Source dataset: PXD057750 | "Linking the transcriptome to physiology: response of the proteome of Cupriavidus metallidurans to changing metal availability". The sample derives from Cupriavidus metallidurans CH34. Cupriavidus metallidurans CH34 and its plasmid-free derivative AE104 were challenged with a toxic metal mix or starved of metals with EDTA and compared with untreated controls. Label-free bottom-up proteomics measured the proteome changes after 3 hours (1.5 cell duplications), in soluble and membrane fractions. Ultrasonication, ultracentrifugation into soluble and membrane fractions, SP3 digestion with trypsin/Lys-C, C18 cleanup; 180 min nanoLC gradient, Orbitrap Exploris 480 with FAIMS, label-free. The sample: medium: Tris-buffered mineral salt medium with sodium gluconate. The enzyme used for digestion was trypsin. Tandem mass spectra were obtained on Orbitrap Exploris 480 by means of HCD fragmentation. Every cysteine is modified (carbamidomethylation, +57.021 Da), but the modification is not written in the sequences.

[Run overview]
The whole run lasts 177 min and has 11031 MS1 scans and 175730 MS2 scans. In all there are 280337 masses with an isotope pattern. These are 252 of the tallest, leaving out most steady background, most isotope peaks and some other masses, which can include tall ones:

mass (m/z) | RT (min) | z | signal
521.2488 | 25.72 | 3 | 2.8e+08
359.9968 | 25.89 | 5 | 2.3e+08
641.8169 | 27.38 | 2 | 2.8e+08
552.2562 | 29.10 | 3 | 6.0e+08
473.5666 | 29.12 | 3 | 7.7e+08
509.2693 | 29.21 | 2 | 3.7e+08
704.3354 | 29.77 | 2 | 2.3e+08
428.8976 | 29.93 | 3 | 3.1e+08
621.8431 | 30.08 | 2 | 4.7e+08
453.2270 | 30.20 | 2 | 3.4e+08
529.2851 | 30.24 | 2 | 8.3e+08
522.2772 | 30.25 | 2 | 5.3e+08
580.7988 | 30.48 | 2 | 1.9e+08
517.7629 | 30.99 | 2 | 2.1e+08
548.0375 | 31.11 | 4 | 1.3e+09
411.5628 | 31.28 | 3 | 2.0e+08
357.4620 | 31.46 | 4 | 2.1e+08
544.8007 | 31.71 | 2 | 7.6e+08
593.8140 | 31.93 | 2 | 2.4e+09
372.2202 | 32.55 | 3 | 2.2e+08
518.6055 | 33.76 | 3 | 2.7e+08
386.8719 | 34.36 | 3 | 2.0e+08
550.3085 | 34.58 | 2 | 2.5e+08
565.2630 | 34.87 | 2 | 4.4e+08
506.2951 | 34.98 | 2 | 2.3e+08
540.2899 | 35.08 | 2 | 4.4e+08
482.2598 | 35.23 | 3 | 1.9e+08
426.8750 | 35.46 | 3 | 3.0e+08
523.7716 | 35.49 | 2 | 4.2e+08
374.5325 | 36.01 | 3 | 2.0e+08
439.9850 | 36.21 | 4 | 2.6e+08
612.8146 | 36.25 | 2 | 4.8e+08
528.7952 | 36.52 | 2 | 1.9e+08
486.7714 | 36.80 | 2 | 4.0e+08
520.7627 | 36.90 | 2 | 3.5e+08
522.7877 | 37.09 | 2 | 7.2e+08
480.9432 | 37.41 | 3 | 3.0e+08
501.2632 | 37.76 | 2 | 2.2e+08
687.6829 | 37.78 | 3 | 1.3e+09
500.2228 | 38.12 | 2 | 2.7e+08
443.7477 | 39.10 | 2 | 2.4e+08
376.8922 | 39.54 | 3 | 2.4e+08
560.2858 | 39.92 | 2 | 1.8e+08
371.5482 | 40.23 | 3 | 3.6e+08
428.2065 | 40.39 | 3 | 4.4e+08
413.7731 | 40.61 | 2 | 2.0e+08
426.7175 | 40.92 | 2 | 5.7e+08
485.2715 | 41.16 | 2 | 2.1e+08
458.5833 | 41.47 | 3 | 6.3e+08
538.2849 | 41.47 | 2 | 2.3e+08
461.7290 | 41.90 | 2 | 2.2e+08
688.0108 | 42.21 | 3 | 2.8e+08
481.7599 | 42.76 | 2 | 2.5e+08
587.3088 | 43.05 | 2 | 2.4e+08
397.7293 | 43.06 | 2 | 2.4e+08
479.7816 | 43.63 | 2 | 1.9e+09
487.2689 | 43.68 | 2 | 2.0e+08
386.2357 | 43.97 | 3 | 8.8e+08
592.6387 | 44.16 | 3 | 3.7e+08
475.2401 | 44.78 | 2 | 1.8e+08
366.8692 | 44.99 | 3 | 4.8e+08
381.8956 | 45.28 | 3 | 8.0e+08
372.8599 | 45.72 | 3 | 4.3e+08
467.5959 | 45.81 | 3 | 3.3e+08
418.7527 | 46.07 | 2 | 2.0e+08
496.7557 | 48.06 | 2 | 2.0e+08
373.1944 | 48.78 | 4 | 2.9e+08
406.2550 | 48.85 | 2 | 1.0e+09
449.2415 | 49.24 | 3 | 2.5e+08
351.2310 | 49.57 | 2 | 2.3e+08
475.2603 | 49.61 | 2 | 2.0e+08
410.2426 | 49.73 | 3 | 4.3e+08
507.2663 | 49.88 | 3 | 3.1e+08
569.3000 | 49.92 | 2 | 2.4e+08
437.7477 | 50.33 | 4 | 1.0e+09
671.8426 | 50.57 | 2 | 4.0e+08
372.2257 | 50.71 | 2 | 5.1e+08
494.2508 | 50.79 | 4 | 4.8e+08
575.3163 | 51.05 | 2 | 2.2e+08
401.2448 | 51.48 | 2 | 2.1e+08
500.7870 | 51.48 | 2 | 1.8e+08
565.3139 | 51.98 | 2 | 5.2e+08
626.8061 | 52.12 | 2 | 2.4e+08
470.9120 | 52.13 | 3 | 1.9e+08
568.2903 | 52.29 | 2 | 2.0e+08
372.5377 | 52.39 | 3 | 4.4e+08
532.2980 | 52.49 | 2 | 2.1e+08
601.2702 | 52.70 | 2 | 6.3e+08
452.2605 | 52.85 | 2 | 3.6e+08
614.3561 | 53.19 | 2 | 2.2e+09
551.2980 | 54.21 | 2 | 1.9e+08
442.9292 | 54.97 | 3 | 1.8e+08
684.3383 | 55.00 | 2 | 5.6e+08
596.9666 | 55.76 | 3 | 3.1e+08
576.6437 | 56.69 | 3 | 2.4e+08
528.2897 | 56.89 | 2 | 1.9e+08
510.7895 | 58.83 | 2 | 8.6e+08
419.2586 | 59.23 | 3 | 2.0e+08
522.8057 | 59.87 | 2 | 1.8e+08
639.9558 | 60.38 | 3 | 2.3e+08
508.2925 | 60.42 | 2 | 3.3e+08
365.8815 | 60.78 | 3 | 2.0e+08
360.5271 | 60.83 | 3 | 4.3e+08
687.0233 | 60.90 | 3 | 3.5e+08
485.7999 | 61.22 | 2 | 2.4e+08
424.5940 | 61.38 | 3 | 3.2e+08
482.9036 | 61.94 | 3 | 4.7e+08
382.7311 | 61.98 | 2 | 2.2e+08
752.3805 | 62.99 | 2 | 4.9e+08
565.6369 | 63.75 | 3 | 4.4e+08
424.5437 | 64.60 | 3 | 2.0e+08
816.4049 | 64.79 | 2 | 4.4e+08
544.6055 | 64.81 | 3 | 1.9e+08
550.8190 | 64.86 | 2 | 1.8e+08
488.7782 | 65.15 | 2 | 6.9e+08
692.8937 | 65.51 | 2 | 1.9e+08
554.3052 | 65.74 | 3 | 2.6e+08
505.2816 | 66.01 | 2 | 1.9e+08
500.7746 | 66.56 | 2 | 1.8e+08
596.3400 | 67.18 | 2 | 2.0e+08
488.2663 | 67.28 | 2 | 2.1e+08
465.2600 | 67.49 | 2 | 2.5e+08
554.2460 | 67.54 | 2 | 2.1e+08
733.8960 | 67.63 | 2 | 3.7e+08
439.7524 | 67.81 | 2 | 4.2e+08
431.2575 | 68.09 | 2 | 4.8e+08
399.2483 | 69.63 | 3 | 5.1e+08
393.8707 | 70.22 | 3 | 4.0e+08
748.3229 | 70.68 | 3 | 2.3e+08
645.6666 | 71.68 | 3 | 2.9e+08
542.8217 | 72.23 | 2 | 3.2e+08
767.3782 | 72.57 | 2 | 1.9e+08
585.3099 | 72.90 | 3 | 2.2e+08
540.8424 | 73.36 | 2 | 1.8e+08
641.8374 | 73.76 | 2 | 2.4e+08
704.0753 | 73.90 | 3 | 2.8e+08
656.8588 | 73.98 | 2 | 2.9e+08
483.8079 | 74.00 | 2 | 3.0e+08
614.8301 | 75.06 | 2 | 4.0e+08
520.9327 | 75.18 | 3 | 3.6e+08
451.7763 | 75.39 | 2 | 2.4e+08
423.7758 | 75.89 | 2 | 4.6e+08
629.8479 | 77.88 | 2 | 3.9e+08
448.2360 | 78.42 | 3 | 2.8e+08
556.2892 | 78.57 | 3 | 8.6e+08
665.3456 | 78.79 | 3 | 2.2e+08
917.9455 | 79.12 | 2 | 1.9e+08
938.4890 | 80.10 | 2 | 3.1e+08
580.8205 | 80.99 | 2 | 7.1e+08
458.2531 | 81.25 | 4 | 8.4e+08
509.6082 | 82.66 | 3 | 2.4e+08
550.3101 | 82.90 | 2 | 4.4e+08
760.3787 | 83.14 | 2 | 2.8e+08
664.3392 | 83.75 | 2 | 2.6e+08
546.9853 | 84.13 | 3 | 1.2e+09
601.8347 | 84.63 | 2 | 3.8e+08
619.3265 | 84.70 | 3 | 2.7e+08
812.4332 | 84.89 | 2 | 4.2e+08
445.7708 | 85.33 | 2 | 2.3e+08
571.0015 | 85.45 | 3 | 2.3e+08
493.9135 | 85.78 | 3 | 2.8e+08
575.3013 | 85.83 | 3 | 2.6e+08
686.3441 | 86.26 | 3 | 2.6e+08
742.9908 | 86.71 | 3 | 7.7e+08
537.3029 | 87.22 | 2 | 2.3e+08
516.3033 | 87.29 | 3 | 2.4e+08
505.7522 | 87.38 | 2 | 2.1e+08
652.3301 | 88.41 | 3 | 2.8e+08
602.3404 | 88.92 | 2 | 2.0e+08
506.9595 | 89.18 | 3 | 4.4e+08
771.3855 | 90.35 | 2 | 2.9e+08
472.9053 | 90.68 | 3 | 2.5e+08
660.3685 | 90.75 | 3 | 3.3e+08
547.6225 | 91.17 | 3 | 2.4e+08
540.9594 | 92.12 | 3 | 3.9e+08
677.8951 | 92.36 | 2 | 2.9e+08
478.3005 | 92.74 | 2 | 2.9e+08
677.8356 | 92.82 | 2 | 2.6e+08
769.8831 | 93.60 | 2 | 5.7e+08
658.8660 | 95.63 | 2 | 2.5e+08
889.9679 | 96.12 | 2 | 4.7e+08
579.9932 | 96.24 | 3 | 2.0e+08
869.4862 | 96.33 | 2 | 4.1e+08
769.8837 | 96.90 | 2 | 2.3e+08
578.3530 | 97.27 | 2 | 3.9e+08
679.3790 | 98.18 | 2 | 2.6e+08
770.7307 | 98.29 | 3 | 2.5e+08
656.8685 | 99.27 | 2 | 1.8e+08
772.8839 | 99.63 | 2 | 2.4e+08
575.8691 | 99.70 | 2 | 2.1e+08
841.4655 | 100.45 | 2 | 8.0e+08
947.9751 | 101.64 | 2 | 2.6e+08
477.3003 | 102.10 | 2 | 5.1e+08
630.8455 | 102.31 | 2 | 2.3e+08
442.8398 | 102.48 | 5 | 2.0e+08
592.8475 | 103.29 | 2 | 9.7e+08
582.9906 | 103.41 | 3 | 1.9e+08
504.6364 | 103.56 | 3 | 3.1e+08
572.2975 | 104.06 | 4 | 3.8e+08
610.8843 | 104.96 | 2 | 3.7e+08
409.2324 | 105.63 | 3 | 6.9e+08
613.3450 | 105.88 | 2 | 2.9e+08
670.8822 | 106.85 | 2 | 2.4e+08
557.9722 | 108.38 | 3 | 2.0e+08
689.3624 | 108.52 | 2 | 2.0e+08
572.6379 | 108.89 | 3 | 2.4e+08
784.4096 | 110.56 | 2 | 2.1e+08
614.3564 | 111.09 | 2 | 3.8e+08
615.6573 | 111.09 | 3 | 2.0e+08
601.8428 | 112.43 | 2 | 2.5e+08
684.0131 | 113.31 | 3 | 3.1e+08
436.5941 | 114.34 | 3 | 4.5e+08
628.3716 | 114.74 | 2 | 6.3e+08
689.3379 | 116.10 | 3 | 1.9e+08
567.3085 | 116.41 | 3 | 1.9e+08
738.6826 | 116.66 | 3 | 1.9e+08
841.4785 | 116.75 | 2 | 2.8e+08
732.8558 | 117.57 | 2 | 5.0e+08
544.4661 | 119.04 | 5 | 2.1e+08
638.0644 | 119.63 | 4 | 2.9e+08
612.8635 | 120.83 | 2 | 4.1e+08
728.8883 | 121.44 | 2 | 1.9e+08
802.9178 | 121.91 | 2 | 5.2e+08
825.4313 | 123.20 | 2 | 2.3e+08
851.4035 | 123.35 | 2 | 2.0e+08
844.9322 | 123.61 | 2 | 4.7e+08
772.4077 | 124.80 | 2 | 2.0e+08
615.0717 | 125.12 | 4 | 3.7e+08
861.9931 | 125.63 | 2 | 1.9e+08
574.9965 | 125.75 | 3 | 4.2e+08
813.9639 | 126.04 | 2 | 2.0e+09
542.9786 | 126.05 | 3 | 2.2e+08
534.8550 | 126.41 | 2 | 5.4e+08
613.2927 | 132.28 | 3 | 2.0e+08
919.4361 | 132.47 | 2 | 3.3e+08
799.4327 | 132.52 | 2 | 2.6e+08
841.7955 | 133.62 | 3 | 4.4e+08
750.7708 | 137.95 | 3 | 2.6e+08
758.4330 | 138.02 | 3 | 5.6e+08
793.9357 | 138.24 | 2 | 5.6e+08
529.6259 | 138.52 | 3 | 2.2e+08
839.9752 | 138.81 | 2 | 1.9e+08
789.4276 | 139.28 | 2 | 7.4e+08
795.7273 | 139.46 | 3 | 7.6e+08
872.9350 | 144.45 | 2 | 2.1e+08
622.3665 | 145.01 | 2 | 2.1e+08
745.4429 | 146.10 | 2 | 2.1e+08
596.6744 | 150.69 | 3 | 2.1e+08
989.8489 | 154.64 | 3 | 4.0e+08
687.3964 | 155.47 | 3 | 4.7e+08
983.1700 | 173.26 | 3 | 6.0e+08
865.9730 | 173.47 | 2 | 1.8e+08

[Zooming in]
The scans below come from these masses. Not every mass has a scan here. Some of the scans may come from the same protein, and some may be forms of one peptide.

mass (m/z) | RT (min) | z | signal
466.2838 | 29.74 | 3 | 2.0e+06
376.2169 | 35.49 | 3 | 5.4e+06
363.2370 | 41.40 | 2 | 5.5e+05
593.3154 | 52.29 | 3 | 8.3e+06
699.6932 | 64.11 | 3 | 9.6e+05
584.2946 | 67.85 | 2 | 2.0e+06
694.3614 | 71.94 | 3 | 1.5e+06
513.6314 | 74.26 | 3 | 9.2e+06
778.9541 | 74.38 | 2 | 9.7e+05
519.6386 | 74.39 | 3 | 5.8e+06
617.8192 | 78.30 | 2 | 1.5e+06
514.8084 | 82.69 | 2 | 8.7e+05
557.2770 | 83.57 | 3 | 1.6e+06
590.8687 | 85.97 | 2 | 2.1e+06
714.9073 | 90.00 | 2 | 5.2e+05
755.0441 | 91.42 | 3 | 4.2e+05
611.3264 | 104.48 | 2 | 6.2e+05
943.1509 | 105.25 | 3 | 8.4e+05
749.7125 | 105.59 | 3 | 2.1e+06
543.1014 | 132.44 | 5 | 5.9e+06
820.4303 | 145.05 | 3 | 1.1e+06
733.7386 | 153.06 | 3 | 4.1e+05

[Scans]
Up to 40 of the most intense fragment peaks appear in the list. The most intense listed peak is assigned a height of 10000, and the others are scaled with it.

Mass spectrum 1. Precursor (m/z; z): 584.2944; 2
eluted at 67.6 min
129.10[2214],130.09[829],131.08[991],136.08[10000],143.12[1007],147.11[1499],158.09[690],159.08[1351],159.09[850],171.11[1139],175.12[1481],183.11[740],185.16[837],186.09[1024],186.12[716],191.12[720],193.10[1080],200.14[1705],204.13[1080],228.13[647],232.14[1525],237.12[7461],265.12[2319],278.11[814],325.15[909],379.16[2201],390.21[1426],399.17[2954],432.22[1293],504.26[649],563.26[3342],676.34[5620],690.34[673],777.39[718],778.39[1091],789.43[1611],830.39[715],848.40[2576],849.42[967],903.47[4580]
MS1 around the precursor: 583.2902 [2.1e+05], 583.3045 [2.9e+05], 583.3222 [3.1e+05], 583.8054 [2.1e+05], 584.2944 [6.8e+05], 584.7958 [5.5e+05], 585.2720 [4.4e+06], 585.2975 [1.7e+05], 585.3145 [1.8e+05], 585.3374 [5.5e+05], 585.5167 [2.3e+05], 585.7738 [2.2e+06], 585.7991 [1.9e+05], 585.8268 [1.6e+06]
Fragment matches: 136.08 Y immonium, 158.09 y1-NH3, 175.12 y1, 200.14 int(NI-CO), 228.13 int(NI), 232.14 y2, 237.12 a2, 265.12 b2, 278.11 int(YN), 379.16 b3, 432.22 y4, 563.26 y5, 676.34 y6, 789.43 y7, 903.47 y8
First choice: TYNILMAEGR 0.99
Source protein: Xcc1710-like domain-containing protein (Rmet_1968, Q1LLX9)

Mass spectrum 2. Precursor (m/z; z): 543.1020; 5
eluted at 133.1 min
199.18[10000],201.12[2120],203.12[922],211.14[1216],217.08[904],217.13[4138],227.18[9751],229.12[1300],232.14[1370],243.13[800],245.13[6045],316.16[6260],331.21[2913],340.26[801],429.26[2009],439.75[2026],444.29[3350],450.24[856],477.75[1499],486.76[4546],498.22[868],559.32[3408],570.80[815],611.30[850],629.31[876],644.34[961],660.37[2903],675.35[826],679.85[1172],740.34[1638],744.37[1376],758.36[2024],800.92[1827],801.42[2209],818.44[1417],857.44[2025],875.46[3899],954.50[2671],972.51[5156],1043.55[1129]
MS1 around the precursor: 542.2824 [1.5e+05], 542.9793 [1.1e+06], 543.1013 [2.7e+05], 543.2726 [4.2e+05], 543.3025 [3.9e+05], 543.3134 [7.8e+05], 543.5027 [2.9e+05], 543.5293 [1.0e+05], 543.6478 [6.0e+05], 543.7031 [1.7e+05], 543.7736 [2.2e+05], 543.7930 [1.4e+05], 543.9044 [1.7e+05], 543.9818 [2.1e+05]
Fragment matches: 199.18 a2, 227.18 b2, 340.26 b3, 439.75 y7 2+, 450.24 int(LAHQ), 570.80 y9 2+, 644.34 y10 2+, 679.85 y11 2+, 744.37 y12 2+, 800.92 y13 2+, 801.42 y13 2+ iso1
First choice: LLLAHQPQPILEAFFDHAELRPR 0.90
Source protein: Transcriptional regulator, IclR family (Rmet_5918, Q1LAP9)
Probable second peptide in the scan: LIIPFAPGGTTDIVGR, charge 3, m/z 542.98; its peaks: 232.14 y2, 331.21 y3, 444.29 y4, 559.32 y5, 660.37 y6, 818.44 y8, 875.46 y9, 972.51 y10, 1043.55 y11

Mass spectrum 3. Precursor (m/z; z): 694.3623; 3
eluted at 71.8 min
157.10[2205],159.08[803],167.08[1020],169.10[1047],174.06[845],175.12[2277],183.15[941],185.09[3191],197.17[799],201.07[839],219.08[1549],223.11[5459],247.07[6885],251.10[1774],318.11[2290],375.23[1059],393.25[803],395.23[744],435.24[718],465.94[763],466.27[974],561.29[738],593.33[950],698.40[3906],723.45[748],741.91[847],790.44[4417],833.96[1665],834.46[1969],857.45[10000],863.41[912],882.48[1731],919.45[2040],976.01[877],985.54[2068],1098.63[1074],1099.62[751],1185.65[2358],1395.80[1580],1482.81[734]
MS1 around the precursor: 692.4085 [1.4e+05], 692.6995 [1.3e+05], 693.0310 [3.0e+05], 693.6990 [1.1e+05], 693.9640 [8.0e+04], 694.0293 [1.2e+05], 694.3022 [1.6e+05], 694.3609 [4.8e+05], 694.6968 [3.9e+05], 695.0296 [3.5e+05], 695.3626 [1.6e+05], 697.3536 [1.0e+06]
Fragment matches: 157.10 int(PS-CO), 167.08 int(PS-H2O), 169.10 int(AP), 175.12 y1, 185.09 int(PS), 219.08 a2, 247.07 b2, 318.11 b3, 375.23 y3, 395.23 int(PSPI), 561.29 y5, 593.33 y11 2+, 698.40 y13 2+, 741.91 y14 2+, 790.44 y15 2+, 833.96 y16 2+, 834.46 y16 2+ iso1, 857.45 y8, 882.48 y17 2+, 985.54 y9, 1098.63 y10, 1185.65 y11, 1395.80 y13, 1482.81 y14
First choice: MDAPSPSPISLKPAQADTVR 0.99
Source protein: Transcriptional regulator, IclR family (Rmet_5918, Q1LAP9)

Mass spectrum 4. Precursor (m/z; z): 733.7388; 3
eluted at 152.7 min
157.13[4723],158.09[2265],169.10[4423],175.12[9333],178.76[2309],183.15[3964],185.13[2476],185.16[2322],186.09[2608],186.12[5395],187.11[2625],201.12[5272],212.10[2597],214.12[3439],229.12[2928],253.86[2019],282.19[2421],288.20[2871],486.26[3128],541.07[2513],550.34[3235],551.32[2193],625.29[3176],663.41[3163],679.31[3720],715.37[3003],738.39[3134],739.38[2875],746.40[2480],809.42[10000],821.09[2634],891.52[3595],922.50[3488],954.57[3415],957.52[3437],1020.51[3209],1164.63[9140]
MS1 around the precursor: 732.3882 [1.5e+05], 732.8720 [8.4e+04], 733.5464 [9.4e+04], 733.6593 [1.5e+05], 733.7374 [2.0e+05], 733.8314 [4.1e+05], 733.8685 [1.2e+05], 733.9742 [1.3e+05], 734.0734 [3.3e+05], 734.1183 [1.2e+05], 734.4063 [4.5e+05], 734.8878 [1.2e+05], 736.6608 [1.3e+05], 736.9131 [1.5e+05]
Fragment matches: 158.09 y1-NH3, 175.12 y1, 550.34 y4, 625.29 b6, 663.41 y5, 738.39 b7, 809.42 b8, 891.52 y7, 922.50 b9, 1164.63 y10
First choice: VHETSALAILDGTDILYLVR 0.90
Source protein: Transcriptional regulator, IclR family (Rmet_5918, Q1LAP9)

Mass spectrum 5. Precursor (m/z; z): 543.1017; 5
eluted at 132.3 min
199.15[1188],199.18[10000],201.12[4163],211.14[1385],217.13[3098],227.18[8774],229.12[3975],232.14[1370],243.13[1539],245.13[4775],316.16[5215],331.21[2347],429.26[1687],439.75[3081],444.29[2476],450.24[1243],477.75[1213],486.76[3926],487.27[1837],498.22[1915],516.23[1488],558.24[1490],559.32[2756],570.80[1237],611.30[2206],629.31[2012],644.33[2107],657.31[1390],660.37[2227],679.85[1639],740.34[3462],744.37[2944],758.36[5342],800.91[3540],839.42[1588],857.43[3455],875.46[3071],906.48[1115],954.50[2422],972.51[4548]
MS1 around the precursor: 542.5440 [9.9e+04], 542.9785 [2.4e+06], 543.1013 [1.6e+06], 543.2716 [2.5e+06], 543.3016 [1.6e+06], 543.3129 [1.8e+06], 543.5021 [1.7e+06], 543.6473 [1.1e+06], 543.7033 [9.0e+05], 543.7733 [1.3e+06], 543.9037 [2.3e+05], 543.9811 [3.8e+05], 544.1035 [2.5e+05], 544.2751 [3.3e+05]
The same precursor as scan 2. Recurring here: scan 2's b2, y7 2+, y9 2+, y10 2+, y11 2+, y12 2+ and y13 2+.
Fragment matches: 199.18 a2, 227.18 b2, 439.75 y7 2+, 450.24 int(LAHQ), 570.80 y9 2+, 644.33 y10 2+, 679.85 y11 2+, 744.37 y12 2+, 800.91 y13 2+
First choice: LLLAHQPQPILEAFFDHAELRPR 0.90
Source protein: Transcriptional regulator, IclR family (Rmet_5918, Q1LAP9)
Probable second peptide in the scan: LIIPFAPGGTTDIVGR, charge 3, m/z 542.98; its peaks: 232.14 y2, 331.21 y3, 444.29 y4, 559.32 y5, 660.37 y6, 875.46 y9, 972.51 y10

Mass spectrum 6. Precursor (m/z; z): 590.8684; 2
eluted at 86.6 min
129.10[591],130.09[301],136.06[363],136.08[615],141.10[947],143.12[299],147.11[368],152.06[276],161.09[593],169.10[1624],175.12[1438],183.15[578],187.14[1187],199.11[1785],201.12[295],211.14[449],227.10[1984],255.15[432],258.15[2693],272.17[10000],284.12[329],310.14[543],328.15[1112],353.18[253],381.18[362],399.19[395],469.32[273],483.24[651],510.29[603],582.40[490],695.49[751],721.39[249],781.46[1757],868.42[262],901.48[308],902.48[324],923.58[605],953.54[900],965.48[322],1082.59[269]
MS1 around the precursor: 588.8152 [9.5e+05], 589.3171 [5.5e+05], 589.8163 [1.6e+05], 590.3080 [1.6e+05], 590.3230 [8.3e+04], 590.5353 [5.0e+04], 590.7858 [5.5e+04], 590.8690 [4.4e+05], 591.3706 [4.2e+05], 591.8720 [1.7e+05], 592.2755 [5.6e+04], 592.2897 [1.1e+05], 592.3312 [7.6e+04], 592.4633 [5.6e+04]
Fragment matches: 161.09 y2, 211.14 b2-NH3, 258.15 y3, 469.32 b5, 582.40 b6, 695.49 b7, 923.58 b9
First choice: KVAAVLLVEPAA 0.90
Source protein: Xcc1710-like domain-containing protein (Rmet_1968, Q1LLX9)

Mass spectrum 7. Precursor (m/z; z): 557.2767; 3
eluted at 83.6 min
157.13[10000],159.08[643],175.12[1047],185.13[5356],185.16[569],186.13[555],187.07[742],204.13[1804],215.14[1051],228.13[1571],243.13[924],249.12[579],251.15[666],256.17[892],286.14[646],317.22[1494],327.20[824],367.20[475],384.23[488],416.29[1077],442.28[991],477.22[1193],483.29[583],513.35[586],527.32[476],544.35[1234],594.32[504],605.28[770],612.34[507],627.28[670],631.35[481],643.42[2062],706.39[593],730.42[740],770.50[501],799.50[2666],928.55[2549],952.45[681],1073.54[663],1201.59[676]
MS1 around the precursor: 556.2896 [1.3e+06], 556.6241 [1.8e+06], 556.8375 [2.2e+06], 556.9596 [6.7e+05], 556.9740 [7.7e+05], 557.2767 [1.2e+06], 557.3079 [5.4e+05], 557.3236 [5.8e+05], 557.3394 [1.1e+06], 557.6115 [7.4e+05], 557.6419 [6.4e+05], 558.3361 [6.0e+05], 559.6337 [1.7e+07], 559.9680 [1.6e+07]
Fragment matches: 175.12 y1, 251.15 b2, 477.22 y4, 605.28 y5, 706.39 b7, 952.45 b9
First choice: LHIGVDAMDLQAACR 0.90
Source protein: Xcc1710-like domain-containing protein (Rmet_1968, Q1LLX9)
Probable second peptide in the scan: ALEGVVQVLGK, charge 2, m/z 556.84; its peaks: 185.13 b2, 204.13 y2, 317.22 y3, 416.29 y4, 544.35 y5, 643.42 y6, 799.50 y8, 928.55 y9

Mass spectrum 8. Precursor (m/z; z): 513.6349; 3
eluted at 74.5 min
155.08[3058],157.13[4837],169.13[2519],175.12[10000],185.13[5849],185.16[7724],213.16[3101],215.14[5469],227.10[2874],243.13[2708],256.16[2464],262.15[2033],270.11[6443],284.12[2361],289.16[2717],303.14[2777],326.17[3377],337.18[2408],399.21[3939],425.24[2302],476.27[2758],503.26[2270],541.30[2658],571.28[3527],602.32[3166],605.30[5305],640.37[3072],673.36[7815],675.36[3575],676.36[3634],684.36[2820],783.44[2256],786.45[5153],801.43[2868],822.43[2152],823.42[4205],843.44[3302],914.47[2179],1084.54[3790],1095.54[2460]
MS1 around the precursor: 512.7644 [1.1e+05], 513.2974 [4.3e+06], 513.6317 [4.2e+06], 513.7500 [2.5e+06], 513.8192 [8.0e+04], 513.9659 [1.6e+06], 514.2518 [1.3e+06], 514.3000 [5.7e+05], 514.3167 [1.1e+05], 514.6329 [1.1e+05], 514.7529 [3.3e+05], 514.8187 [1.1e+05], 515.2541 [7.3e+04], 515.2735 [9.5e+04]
Fragment matches: 175.12 y1, 262.15 b5-H2O 2+, 326.17 int(PEV), 337.18 y7 2+, 425.24 int(PEVV), 541.30 b5, 640.37 b6, 673.36 y7, 786.45 y8
First choice: KSPEVVLLGTGST[-18.0106]LR 0.15; KSPEVVLLGT[-18.0106]GSTLR 0.10; KSPEVVLLGTGS[-18.0106]TLR 0.10
Source protein: Xcc1710-like domain-containing protein (Rmet_1968, Q1LLX9), if the peptide is right

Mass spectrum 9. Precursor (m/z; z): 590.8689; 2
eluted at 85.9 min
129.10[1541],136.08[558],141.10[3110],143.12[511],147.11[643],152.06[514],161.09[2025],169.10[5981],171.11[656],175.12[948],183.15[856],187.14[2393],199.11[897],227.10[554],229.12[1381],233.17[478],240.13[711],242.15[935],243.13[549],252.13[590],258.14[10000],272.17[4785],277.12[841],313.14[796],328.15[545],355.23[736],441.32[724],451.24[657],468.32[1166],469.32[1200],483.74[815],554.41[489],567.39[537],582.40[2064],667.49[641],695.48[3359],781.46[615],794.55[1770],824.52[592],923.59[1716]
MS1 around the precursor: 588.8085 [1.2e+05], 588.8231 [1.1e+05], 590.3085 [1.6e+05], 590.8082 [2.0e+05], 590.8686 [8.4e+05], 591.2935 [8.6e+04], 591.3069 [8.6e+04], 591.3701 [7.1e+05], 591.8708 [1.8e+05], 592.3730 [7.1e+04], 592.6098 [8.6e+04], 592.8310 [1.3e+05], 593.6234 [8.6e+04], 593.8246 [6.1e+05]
The same precursor as scan 6. The peaks in common include scan 6's b5, b6, b7, b9, y2 and y3.
Fragment matches: 161.09 y2, 240.13 y3-H2O, 242.15 int(VAA), 258.14 y3, 355.23 int(AAVL), 441.32 a5, 469.32 b5, 554.41 a6, 582.40 b6, 667.49 a7, 695.48 b7, 794.55 b8, 923.59 b9
First choice: KVAAVLLVEPAA 0.99
Source protein: Xcc1710-like domain-containing protein (Rmet_1968, Q1LLX9)

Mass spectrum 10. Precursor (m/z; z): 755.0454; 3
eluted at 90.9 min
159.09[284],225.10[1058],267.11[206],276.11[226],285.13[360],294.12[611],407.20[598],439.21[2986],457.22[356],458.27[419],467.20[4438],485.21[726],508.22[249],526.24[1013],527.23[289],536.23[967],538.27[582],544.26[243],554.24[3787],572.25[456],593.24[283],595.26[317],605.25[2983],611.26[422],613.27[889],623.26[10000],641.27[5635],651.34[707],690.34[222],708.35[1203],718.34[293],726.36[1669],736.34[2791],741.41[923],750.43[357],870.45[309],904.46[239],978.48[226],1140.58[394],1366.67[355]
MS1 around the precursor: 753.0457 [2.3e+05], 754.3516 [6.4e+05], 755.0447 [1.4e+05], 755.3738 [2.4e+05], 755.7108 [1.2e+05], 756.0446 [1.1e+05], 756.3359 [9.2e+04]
Fragment matches: 159.09 W immonium, 267.11 b2, 458.27 y4, 538.27 b5, 651.34 b6, 741.41 y6, 750.43 b7, 870.45 y7, 904.46 y16-NH3 2+, 1140.58 y10, 1366.67 y12
First choice: HETAVLVM[+15.9949]PEGNVEPWPVSR 0.90
Source protein: Xcc1710-like domain-containing protein (Rmet_1968, Q1LLX9)

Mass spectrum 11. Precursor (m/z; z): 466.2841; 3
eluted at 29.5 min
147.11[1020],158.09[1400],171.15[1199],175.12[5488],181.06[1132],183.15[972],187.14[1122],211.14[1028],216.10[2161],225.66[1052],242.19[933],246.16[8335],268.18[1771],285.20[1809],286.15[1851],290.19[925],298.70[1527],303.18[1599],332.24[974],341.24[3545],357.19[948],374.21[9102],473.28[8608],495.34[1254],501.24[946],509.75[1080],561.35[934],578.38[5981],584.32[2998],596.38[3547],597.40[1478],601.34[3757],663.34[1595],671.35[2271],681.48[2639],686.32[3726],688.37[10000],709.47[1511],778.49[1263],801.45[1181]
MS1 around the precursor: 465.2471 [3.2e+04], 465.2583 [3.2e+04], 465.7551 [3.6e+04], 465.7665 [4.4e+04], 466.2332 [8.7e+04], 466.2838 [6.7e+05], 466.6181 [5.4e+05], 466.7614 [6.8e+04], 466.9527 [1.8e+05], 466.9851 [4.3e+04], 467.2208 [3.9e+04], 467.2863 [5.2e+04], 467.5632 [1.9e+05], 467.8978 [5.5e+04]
Fragment matches: 158.09 y1-NH3, 175.12 y1, 211.14 int(PL), 216.10 int(SQ), 268.18 b2-NH3, 285.20 b2, 286.15 y2-NH3, 298.70 b5 2+, 303.18 y2, 357.19 y3-NH3, 374.21 y3, 473.28 y4, 495.34 b4, 578.38 b5-H2O, 584.32 y5-NH3, 596.38 b5, 601.34 y5, 671.35 y6-NH3, 681.48 a6, 688.37 y6, 709.47 b6, 778.49 b7-H2O
First choice: KRPLTISQVAQR 0.99
Source protein: Transcriptional regulator, IclR family (Rmet_5918, Q1LAP9)

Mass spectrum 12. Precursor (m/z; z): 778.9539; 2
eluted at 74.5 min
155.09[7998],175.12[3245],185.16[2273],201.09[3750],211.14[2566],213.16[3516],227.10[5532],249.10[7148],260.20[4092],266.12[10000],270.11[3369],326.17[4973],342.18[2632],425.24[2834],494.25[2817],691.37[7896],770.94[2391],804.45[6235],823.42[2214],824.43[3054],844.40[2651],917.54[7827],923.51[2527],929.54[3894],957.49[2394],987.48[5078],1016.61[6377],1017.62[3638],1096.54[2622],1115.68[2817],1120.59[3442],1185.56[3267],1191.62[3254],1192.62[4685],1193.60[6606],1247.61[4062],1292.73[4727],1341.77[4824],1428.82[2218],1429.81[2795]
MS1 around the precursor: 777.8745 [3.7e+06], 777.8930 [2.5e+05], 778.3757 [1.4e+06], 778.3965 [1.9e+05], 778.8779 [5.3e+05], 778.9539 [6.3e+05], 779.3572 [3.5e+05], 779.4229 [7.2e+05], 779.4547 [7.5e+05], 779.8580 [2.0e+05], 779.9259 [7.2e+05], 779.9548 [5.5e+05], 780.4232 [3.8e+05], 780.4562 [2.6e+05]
Fragment matches: 175.12 y1, 326.17 int(PEV), 425.24 int(PEVV), 691.37 y7, 804.45 y8, 917.54 y9, 1016.61 y10, 1115.68 y11, 1341.77 y13, 1428.82 y14
First choice: KSPEVVLLGTGSTLR 0.99
Source protein: Xcc1710-like domain-containing protein (Rmet_1968, Q1LLX9)

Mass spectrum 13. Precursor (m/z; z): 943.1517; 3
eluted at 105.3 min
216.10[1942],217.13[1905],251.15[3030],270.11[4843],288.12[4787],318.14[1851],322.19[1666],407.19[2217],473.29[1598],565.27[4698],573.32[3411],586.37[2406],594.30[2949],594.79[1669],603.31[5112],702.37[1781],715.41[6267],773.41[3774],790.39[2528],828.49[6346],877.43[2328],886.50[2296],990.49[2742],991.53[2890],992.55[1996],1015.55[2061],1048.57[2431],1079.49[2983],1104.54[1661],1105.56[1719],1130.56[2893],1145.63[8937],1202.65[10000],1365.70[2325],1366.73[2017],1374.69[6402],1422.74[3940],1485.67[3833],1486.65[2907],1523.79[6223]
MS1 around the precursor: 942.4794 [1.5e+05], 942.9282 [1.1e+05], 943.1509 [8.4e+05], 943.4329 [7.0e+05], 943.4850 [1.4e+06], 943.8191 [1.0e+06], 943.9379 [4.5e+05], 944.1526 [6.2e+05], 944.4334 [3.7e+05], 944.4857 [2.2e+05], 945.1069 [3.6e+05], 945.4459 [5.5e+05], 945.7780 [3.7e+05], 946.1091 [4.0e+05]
Fragment matches: 216.10 int(QS), 251.15 b2, 318.14 int(YGP), 322.19 b3, 473.29 y4, 565.27 b5, 573.32 y10 2+, 586.37 y5, 594.30 b11-H2O 2+, 594.79 b11-NH3 2+, 603.31 b11 2+, 715.41 y6, 790.39 b7, 828.49 y7, 877.43 b8, 990.49 b9, 1048.57 y9, 1104.54 b10, 1105.56 b10 iso1, 1145.63 y10, 1202.65 y11, 1365.70 y12, 1422.74 y13, 1523.79 y14
First choice: LHADQPQSLNTVTGYGPGYIEINAIR 0.99
Source protein: Xcc1710-like domain-containing protein (Rmet_1968, Q1LLX9)

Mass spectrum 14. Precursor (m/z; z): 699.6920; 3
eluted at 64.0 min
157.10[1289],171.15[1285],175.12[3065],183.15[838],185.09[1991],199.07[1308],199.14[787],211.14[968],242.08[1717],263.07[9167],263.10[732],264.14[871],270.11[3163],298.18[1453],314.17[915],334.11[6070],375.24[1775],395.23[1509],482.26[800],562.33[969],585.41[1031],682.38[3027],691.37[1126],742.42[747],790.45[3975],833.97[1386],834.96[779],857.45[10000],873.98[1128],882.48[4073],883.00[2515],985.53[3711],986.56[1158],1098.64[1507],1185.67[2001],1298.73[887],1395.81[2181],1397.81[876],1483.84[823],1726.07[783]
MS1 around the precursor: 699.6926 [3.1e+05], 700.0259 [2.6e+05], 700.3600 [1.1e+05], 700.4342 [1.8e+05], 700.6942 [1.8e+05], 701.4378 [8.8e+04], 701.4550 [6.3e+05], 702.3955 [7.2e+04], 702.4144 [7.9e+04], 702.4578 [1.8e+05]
Relative to scan 3, the neutral mass is about 15.99 Da heavier. The peaks in common include that scan's y8, y9, y10, y11, y13, y15 2+, y16 2+ and y17 2+. Moved by the same mass: scan 3's b2 to 263.07, b3 to 334.11.
Fragment matches: 157.10 int(PS-CO), 175.12 y1, 183.15 int(PI-CO), 185.09 int(PS), 199.07 b2-CH4SO, 211.14 int(PI), 263.07 b2, 270.11 b3-CH4SO, 298.18 int(SPI), 334.11 b3, 375.24 y3, 395.23 int(PSPI), 482.26 int(PSPIS), 790.45 y15 2+, 833.97 y16 2+, 857.45 y8, 873.98 y17-NH3 2+, 882.48 y17 2+, 985.53 y9, 1098.64 y10, 1185.67 y11, 1298.73 y12, 1395.81 y13
First choice: M[+15.9949]DAPSPSPISLKPAQADTVR 0.99
Source protein: Transcriptional regulator, IclR family (Rmet_5918, Q1LAP9)

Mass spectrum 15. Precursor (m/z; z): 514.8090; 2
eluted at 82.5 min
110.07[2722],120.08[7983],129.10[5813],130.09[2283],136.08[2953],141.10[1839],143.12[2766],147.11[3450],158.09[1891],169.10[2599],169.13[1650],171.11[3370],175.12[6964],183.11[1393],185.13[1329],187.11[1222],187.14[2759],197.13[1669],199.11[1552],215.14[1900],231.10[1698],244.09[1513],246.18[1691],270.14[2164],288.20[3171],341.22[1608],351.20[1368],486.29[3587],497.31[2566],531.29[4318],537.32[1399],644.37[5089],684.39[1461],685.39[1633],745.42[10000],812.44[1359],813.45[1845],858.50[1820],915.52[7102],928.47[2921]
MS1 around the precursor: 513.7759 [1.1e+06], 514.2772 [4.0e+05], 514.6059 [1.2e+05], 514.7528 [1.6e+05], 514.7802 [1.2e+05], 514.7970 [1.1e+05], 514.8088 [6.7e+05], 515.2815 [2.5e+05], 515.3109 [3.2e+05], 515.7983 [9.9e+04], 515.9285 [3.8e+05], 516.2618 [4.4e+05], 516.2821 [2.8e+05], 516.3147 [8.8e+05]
Fragment matches: 143.12 a2, 158.09 y1-NH3, 171.11 b2, 175.12 y1, 288.20 y2, 531.29 y4, 644.37 y5, 745.42 y6, 858.50 y7, 915.52 y8
First choice: LGLTLNEIR 0.99
Source protein: Transcriptional regulator, MerR-family (Rmet_0102, Q1LS88)

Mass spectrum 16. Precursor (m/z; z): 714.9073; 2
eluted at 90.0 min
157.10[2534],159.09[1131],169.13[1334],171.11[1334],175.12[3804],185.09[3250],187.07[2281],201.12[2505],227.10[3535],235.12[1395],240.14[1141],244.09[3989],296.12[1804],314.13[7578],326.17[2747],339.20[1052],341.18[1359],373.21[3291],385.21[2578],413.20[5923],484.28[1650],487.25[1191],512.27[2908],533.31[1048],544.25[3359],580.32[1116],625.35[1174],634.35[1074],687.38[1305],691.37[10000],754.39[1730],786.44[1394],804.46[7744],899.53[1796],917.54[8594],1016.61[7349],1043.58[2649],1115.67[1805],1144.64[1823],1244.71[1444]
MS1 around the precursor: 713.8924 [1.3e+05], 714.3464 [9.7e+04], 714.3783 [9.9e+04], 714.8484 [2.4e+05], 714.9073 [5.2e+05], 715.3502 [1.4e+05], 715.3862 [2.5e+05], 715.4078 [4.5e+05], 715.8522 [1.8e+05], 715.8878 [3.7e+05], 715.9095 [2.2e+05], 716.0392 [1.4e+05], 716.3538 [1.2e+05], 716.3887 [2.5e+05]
Compared with scan 12, the neutral mass is about 128.09 Da lighter. Recurring here: that scan's y1, y7, y8, y9, y10 and y11.
Fragment matches: 157.10 a2, 171.11 int(LG), 175.12 y1, 185.09 b2, 227.10 int(PE), 296.12 b3-H2O, 314.13 b3, 326.17 int(PEV), 385.21 a4, 413.20 b4, 484.28 a5, 512.27 b5, 533.31 y5, 625.35 b6, 634.35 y6, 691.37 y7, 786.44 y8-H2O, 804.46 y8, 899.53 y9-H2O, 917.54 y9, 1016.61 y10, 1115.67 y11, 1244.71 y12
First choice: SPEVVLLGTGSTLR 0.99
Source protein: Xcc1710-like domain-containing protein (Rmet_1968, Q1LLX9)

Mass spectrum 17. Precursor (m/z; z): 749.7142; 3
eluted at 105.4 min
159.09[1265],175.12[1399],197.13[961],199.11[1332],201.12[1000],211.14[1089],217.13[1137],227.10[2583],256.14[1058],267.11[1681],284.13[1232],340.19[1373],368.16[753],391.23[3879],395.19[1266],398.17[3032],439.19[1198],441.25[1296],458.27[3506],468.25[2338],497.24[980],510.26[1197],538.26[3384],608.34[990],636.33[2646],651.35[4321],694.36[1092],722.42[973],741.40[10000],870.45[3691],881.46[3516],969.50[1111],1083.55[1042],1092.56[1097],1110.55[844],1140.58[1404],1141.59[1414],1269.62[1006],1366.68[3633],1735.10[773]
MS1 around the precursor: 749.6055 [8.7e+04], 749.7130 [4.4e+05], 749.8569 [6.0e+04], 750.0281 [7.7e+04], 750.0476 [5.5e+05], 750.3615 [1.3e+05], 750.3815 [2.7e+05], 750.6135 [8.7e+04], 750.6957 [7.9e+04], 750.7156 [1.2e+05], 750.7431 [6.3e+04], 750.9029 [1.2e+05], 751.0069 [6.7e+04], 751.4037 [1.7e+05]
Compared with scan 10, this peptide measures about 15.99 Da lighter. The peaks in common include that scan's b2, b5, b6, y4, y6, y7, y10 and y12.
Fragment matches: 159.09 W immonium, 175.12 y1, 197.13 int(PV), 199.11 int(PE-CO), 227.10 int(PE), 267.11 b2, 284.13 int(PEG), 368.16 b3, 398.17 int(PEGN), 439.19 b4, 441.25 y4-NH3, 458.27 y4, 497.24 int(PEGNV), 538.26 b5, 651.35 b6, 741.40 y6, 870.45 y7, 881.46 b8, 1083.55 y9, 1140.58 y10, 1141.59 y10 iso1, 1269.62 y11, 1366.68 y12
First choice: HETAVLVMPEGNVEPWPVSR 0.99
Source protein: Xcc1710-like domain-containing protein (Rmet_1968, Q1LLX9)

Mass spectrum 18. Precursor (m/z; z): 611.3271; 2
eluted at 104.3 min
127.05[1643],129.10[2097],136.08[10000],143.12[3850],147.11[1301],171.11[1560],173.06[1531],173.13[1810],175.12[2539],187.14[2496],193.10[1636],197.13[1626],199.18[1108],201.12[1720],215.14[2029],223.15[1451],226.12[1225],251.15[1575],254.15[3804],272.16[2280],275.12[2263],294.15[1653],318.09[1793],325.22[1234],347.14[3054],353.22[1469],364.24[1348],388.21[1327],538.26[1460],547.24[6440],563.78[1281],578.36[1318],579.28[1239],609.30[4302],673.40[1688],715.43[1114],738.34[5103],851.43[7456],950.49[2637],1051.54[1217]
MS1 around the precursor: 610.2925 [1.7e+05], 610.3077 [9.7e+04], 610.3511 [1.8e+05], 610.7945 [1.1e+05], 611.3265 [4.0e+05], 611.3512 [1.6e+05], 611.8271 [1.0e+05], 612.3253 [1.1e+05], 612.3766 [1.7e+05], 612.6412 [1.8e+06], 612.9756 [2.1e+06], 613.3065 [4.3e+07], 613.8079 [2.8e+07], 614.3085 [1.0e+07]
Fragment matches: 143.12 a2, 171.11 b2, 175.12 y1, 254.15 b3-H2O, 272.16 b3, 353.22 b4-H2O, 538.26 y4, 609.30 y5, 738.34 y6, 851.43 y7, 950.49 y8, 1051.54 y9
First choice: GLTVLEAFSER 0.99
Source protein: Transcriptional regulator, IclR family (Rmet_5918, Q1LAP9)

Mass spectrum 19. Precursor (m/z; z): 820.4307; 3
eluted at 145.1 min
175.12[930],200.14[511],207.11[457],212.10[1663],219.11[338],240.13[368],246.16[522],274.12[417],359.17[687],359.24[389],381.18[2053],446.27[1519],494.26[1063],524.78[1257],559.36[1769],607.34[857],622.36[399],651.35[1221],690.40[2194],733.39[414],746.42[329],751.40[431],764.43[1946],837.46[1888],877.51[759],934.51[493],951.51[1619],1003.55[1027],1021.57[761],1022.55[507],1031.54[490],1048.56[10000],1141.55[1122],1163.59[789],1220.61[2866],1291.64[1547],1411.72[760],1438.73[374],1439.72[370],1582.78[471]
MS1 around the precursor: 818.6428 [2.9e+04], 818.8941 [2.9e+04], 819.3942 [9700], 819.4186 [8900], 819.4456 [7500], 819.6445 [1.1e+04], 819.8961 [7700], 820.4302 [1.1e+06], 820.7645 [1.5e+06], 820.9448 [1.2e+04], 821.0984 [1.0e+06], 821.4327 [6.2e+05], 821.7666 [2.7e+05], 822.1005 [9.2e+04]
Fragment matches: 175.12 y1, 200.14 int(AK), 212.10 int(PN), 219.11 int(FA), 246.16 y2, 359.17 int(PNF), 359.24 y3, 381.18 int(PPAD), 446.27 y4, 494.26 int(PPADI), 524.78 y9 2+, 559.36 y5, 607.34 int(PPADIL), 651.35 b7, 690.40 y6, 746.42 b8-H2O, 764.43 b8, 837.46 y7, 877.51 b9, 951.51 y8, 1003.55 b11-H2O, 1021.57 b11, 1031.54 y9-NH3, 1048.56 y9, 1163.59 y10, 1220.61 y11, 1291.64 y12, 1411.72 b15, 1582.78 y15
First choice: AAKPPADILGSFAGDPNFMLSLAR 0.99
Source protein: Transcriptional regulator, IclR family (Rmet_5918, Q1LAP9)

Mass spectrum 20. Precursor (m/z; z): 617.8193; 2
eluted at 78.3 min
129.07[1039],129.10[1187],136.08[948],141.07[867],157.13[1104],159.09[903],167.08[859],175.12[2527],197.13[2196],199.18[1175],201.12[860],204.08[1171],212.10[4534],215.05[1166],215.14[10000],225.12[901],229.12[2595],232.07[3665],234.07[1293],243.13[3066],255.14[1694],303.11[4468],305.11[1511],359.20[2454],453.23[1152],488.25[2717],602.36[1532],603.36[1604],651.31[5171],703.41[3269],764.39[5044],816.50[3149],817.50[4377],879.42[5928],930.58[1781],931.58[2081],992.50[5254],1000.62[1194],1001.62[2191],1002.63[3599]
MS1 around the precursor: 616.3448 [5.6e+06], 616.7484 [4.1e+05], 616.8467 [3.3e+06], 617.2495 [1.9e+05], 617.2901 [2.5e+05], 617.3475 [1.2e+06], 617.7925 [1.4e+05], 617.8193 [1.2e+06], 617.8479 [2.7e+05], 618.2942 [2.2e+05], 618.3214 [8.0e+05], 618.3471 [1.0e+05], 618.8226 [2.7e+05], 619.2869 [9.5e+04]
Fragment matches: 136.08 Y immonium, 175.12 y1, 201.12 int(LD-CO), 215.14 a2, 225.12 b2-H2O, 229.12 int(LD), 243.13 b2, 255.14 y2-NH3, 359.20 y3, 453.23 b4-H2O, 488.25 y4, 651.31 y5, 764.39 y6, 879.42 y7, 992.50 y8
First choice: EILDLYESPR 0.99
Source protein: Transcriptional regulator, MerR-family (Rmet_0102, Q1LS88)
Probable second peptide in the scan: ACAILTGIGTVR, charge 2, m/z 616.35; its peaks: 232.07 b2, 303.11 b3, 602.36 y6, 703.41 y7, 816.50 y8, 1000.62 y10

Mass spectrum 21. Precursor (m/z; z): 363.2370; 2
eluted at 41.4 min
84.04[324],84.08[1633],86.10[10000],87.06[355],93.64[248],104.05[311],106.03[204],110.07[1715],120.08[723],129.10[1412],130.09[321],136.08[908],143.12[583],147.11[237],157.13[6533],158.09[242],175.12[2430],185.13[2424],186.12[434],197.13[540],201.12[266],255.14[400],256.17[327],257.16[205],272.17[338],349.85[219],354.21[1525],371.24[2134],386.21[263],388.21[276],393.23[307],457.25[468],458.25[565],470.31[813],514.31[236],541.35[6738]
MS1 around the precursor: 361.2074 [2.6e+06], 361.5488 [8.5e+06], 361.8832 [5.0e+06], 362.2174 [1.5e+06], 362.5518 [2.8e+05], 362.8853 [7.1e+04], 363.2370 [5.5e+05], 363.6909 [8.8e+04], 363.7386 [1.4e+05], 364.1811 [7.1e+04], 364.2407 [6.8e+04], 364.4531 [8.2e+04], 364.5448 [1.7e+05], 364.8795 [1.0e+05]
Fragment matches: 86.10 L/I immonium, 157.13 a2, 158.09 y1-NH3, 175.12 y1, 185.13 b2, 197.13 int(VP), 256.17 b3, 257.16 y2-NH3, 354.21 y3-NH3, 371.24 y3, 470.31 y4, 541.35 y5
First choice: AIAVPVR 0.55
Source protein: Transcriptional regulator, IclR family (Rmet_5918, Q1LAP9), if the peptide is right

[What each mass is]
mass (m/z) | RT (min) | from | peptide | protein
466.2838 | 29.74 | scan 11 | KRPLTISQVAQR | Transcriptional regulator, IclR family (Q1LAP9)
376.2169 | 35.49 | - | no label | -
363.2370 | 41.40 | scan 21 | AIAVPVR (uncertain) | Transcriptional regulator, IclR family (Q1LAP9), if the peptide is right
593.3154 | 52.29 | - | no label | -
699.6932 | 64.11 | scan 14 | M[+15.9949]DAPSPSPISLKPAQADTVR | Transcriptional regulator, IclR family (Q1LAP9)
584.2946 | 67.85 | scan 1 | TYNILMAEGR | Xcc1710-like domain-containing protein (Q1LLX9)
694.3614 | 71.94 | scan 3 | MDAPSPSPISLKPAQADTVR | Transcriptional regulator, IclR family (Q1LAP9)
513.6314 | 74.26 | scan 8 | KSPEVVLLGTGST[-18.0106]LR (only a guess) | Xcc1710-like domain-containing protein (Q1LLX9), if the peptide is right
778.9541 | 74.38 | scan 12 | KSPEVVLLGTGSTLR | Xcc1710-like domain-containing protein (Q1LLX9)
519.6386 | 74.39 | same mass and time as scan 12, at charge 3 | KSPEVVLLGTGSTLR | Xcc1710-like domain-containing protein (Q1LLX9)
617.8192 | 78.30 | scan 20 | EILDLYESPR | Transcriptional regulator, MerR-family (Q1LS88)
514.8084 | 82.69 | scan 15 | LGLTLNEIR | Transcriptional regulator, MerR-family (Q1LS88)
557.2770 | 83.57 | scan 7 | LHIGVDAMDLQAACR | Xcc1710-like domain-containing protein (Q1LLX9)
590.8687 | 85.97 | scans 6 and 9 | KVAAVLLVEPAA | Xcc1710-like domain-containing protein (Q1LLX9)
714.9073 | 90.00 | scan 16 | SPEVVLLGTGSTLR | Xcc1710-like domain-containing protein (Q1LLX9)
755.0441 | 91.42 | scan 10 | HETAVLVM[+15.9949]PEGNVEPWPVSR | Xcc1710-like domain-containing protein (Q1LLX9)
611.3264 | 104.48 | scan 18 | GLTVLEAFSER | Transcriptional regulator, IclR family (Q1LAP9)
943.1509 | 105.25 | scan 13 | LHADQPQSLNTVTGYGPGYIEINAIR | Xcc1710-like domain-containing protein (Q1LLX9)
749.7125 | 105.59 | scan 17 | HETAVLVMPEGNVEPWPVSR | Xcc1710-like domain-containing protein (Q1LLX9)
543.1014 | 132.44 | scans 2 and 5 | LLLAHQPQPILEAFFDHAELRPR | Transcriptional regulator, IclR family (Q1LAP9)
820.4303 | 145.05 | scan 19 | AAKPPADILGSFAGDPNFMLSLAR | Transcriptional regulator, IclR family (Q1LAP9)
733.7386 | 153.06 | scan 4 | VHETSALAILDGTDILYLVR | Transcriptional regulator, IclR family (Q1LAP9)

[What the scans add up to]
- Scans 1, 6, 7, 9, 10, 12, 13, 16 and 17: 7 peptides of Xcc1710-like domain-containing protein (Rmet_1968, Q1LLX9). These scans cover residues 3-48, 63-77 and 90-126 of its 126 residues. Scan 8 may belong here too.
- Scans 2, 3, 4, 5, 11, 14, 18 and 19: 6 peptides of Transcriptional regulator, IclR family (Rmet_5918, Q1LAP9). These scans cover residues 15-81, 143-162 and 189-211 of its 298 residues. Scan 21 may belong here too.
- Scans 15 and 20: 2 peptides of Transcriptional regulator, MerR-family (Rmet_0102, Q1LS88). These scans cover residues 66-84 of its 144 residues.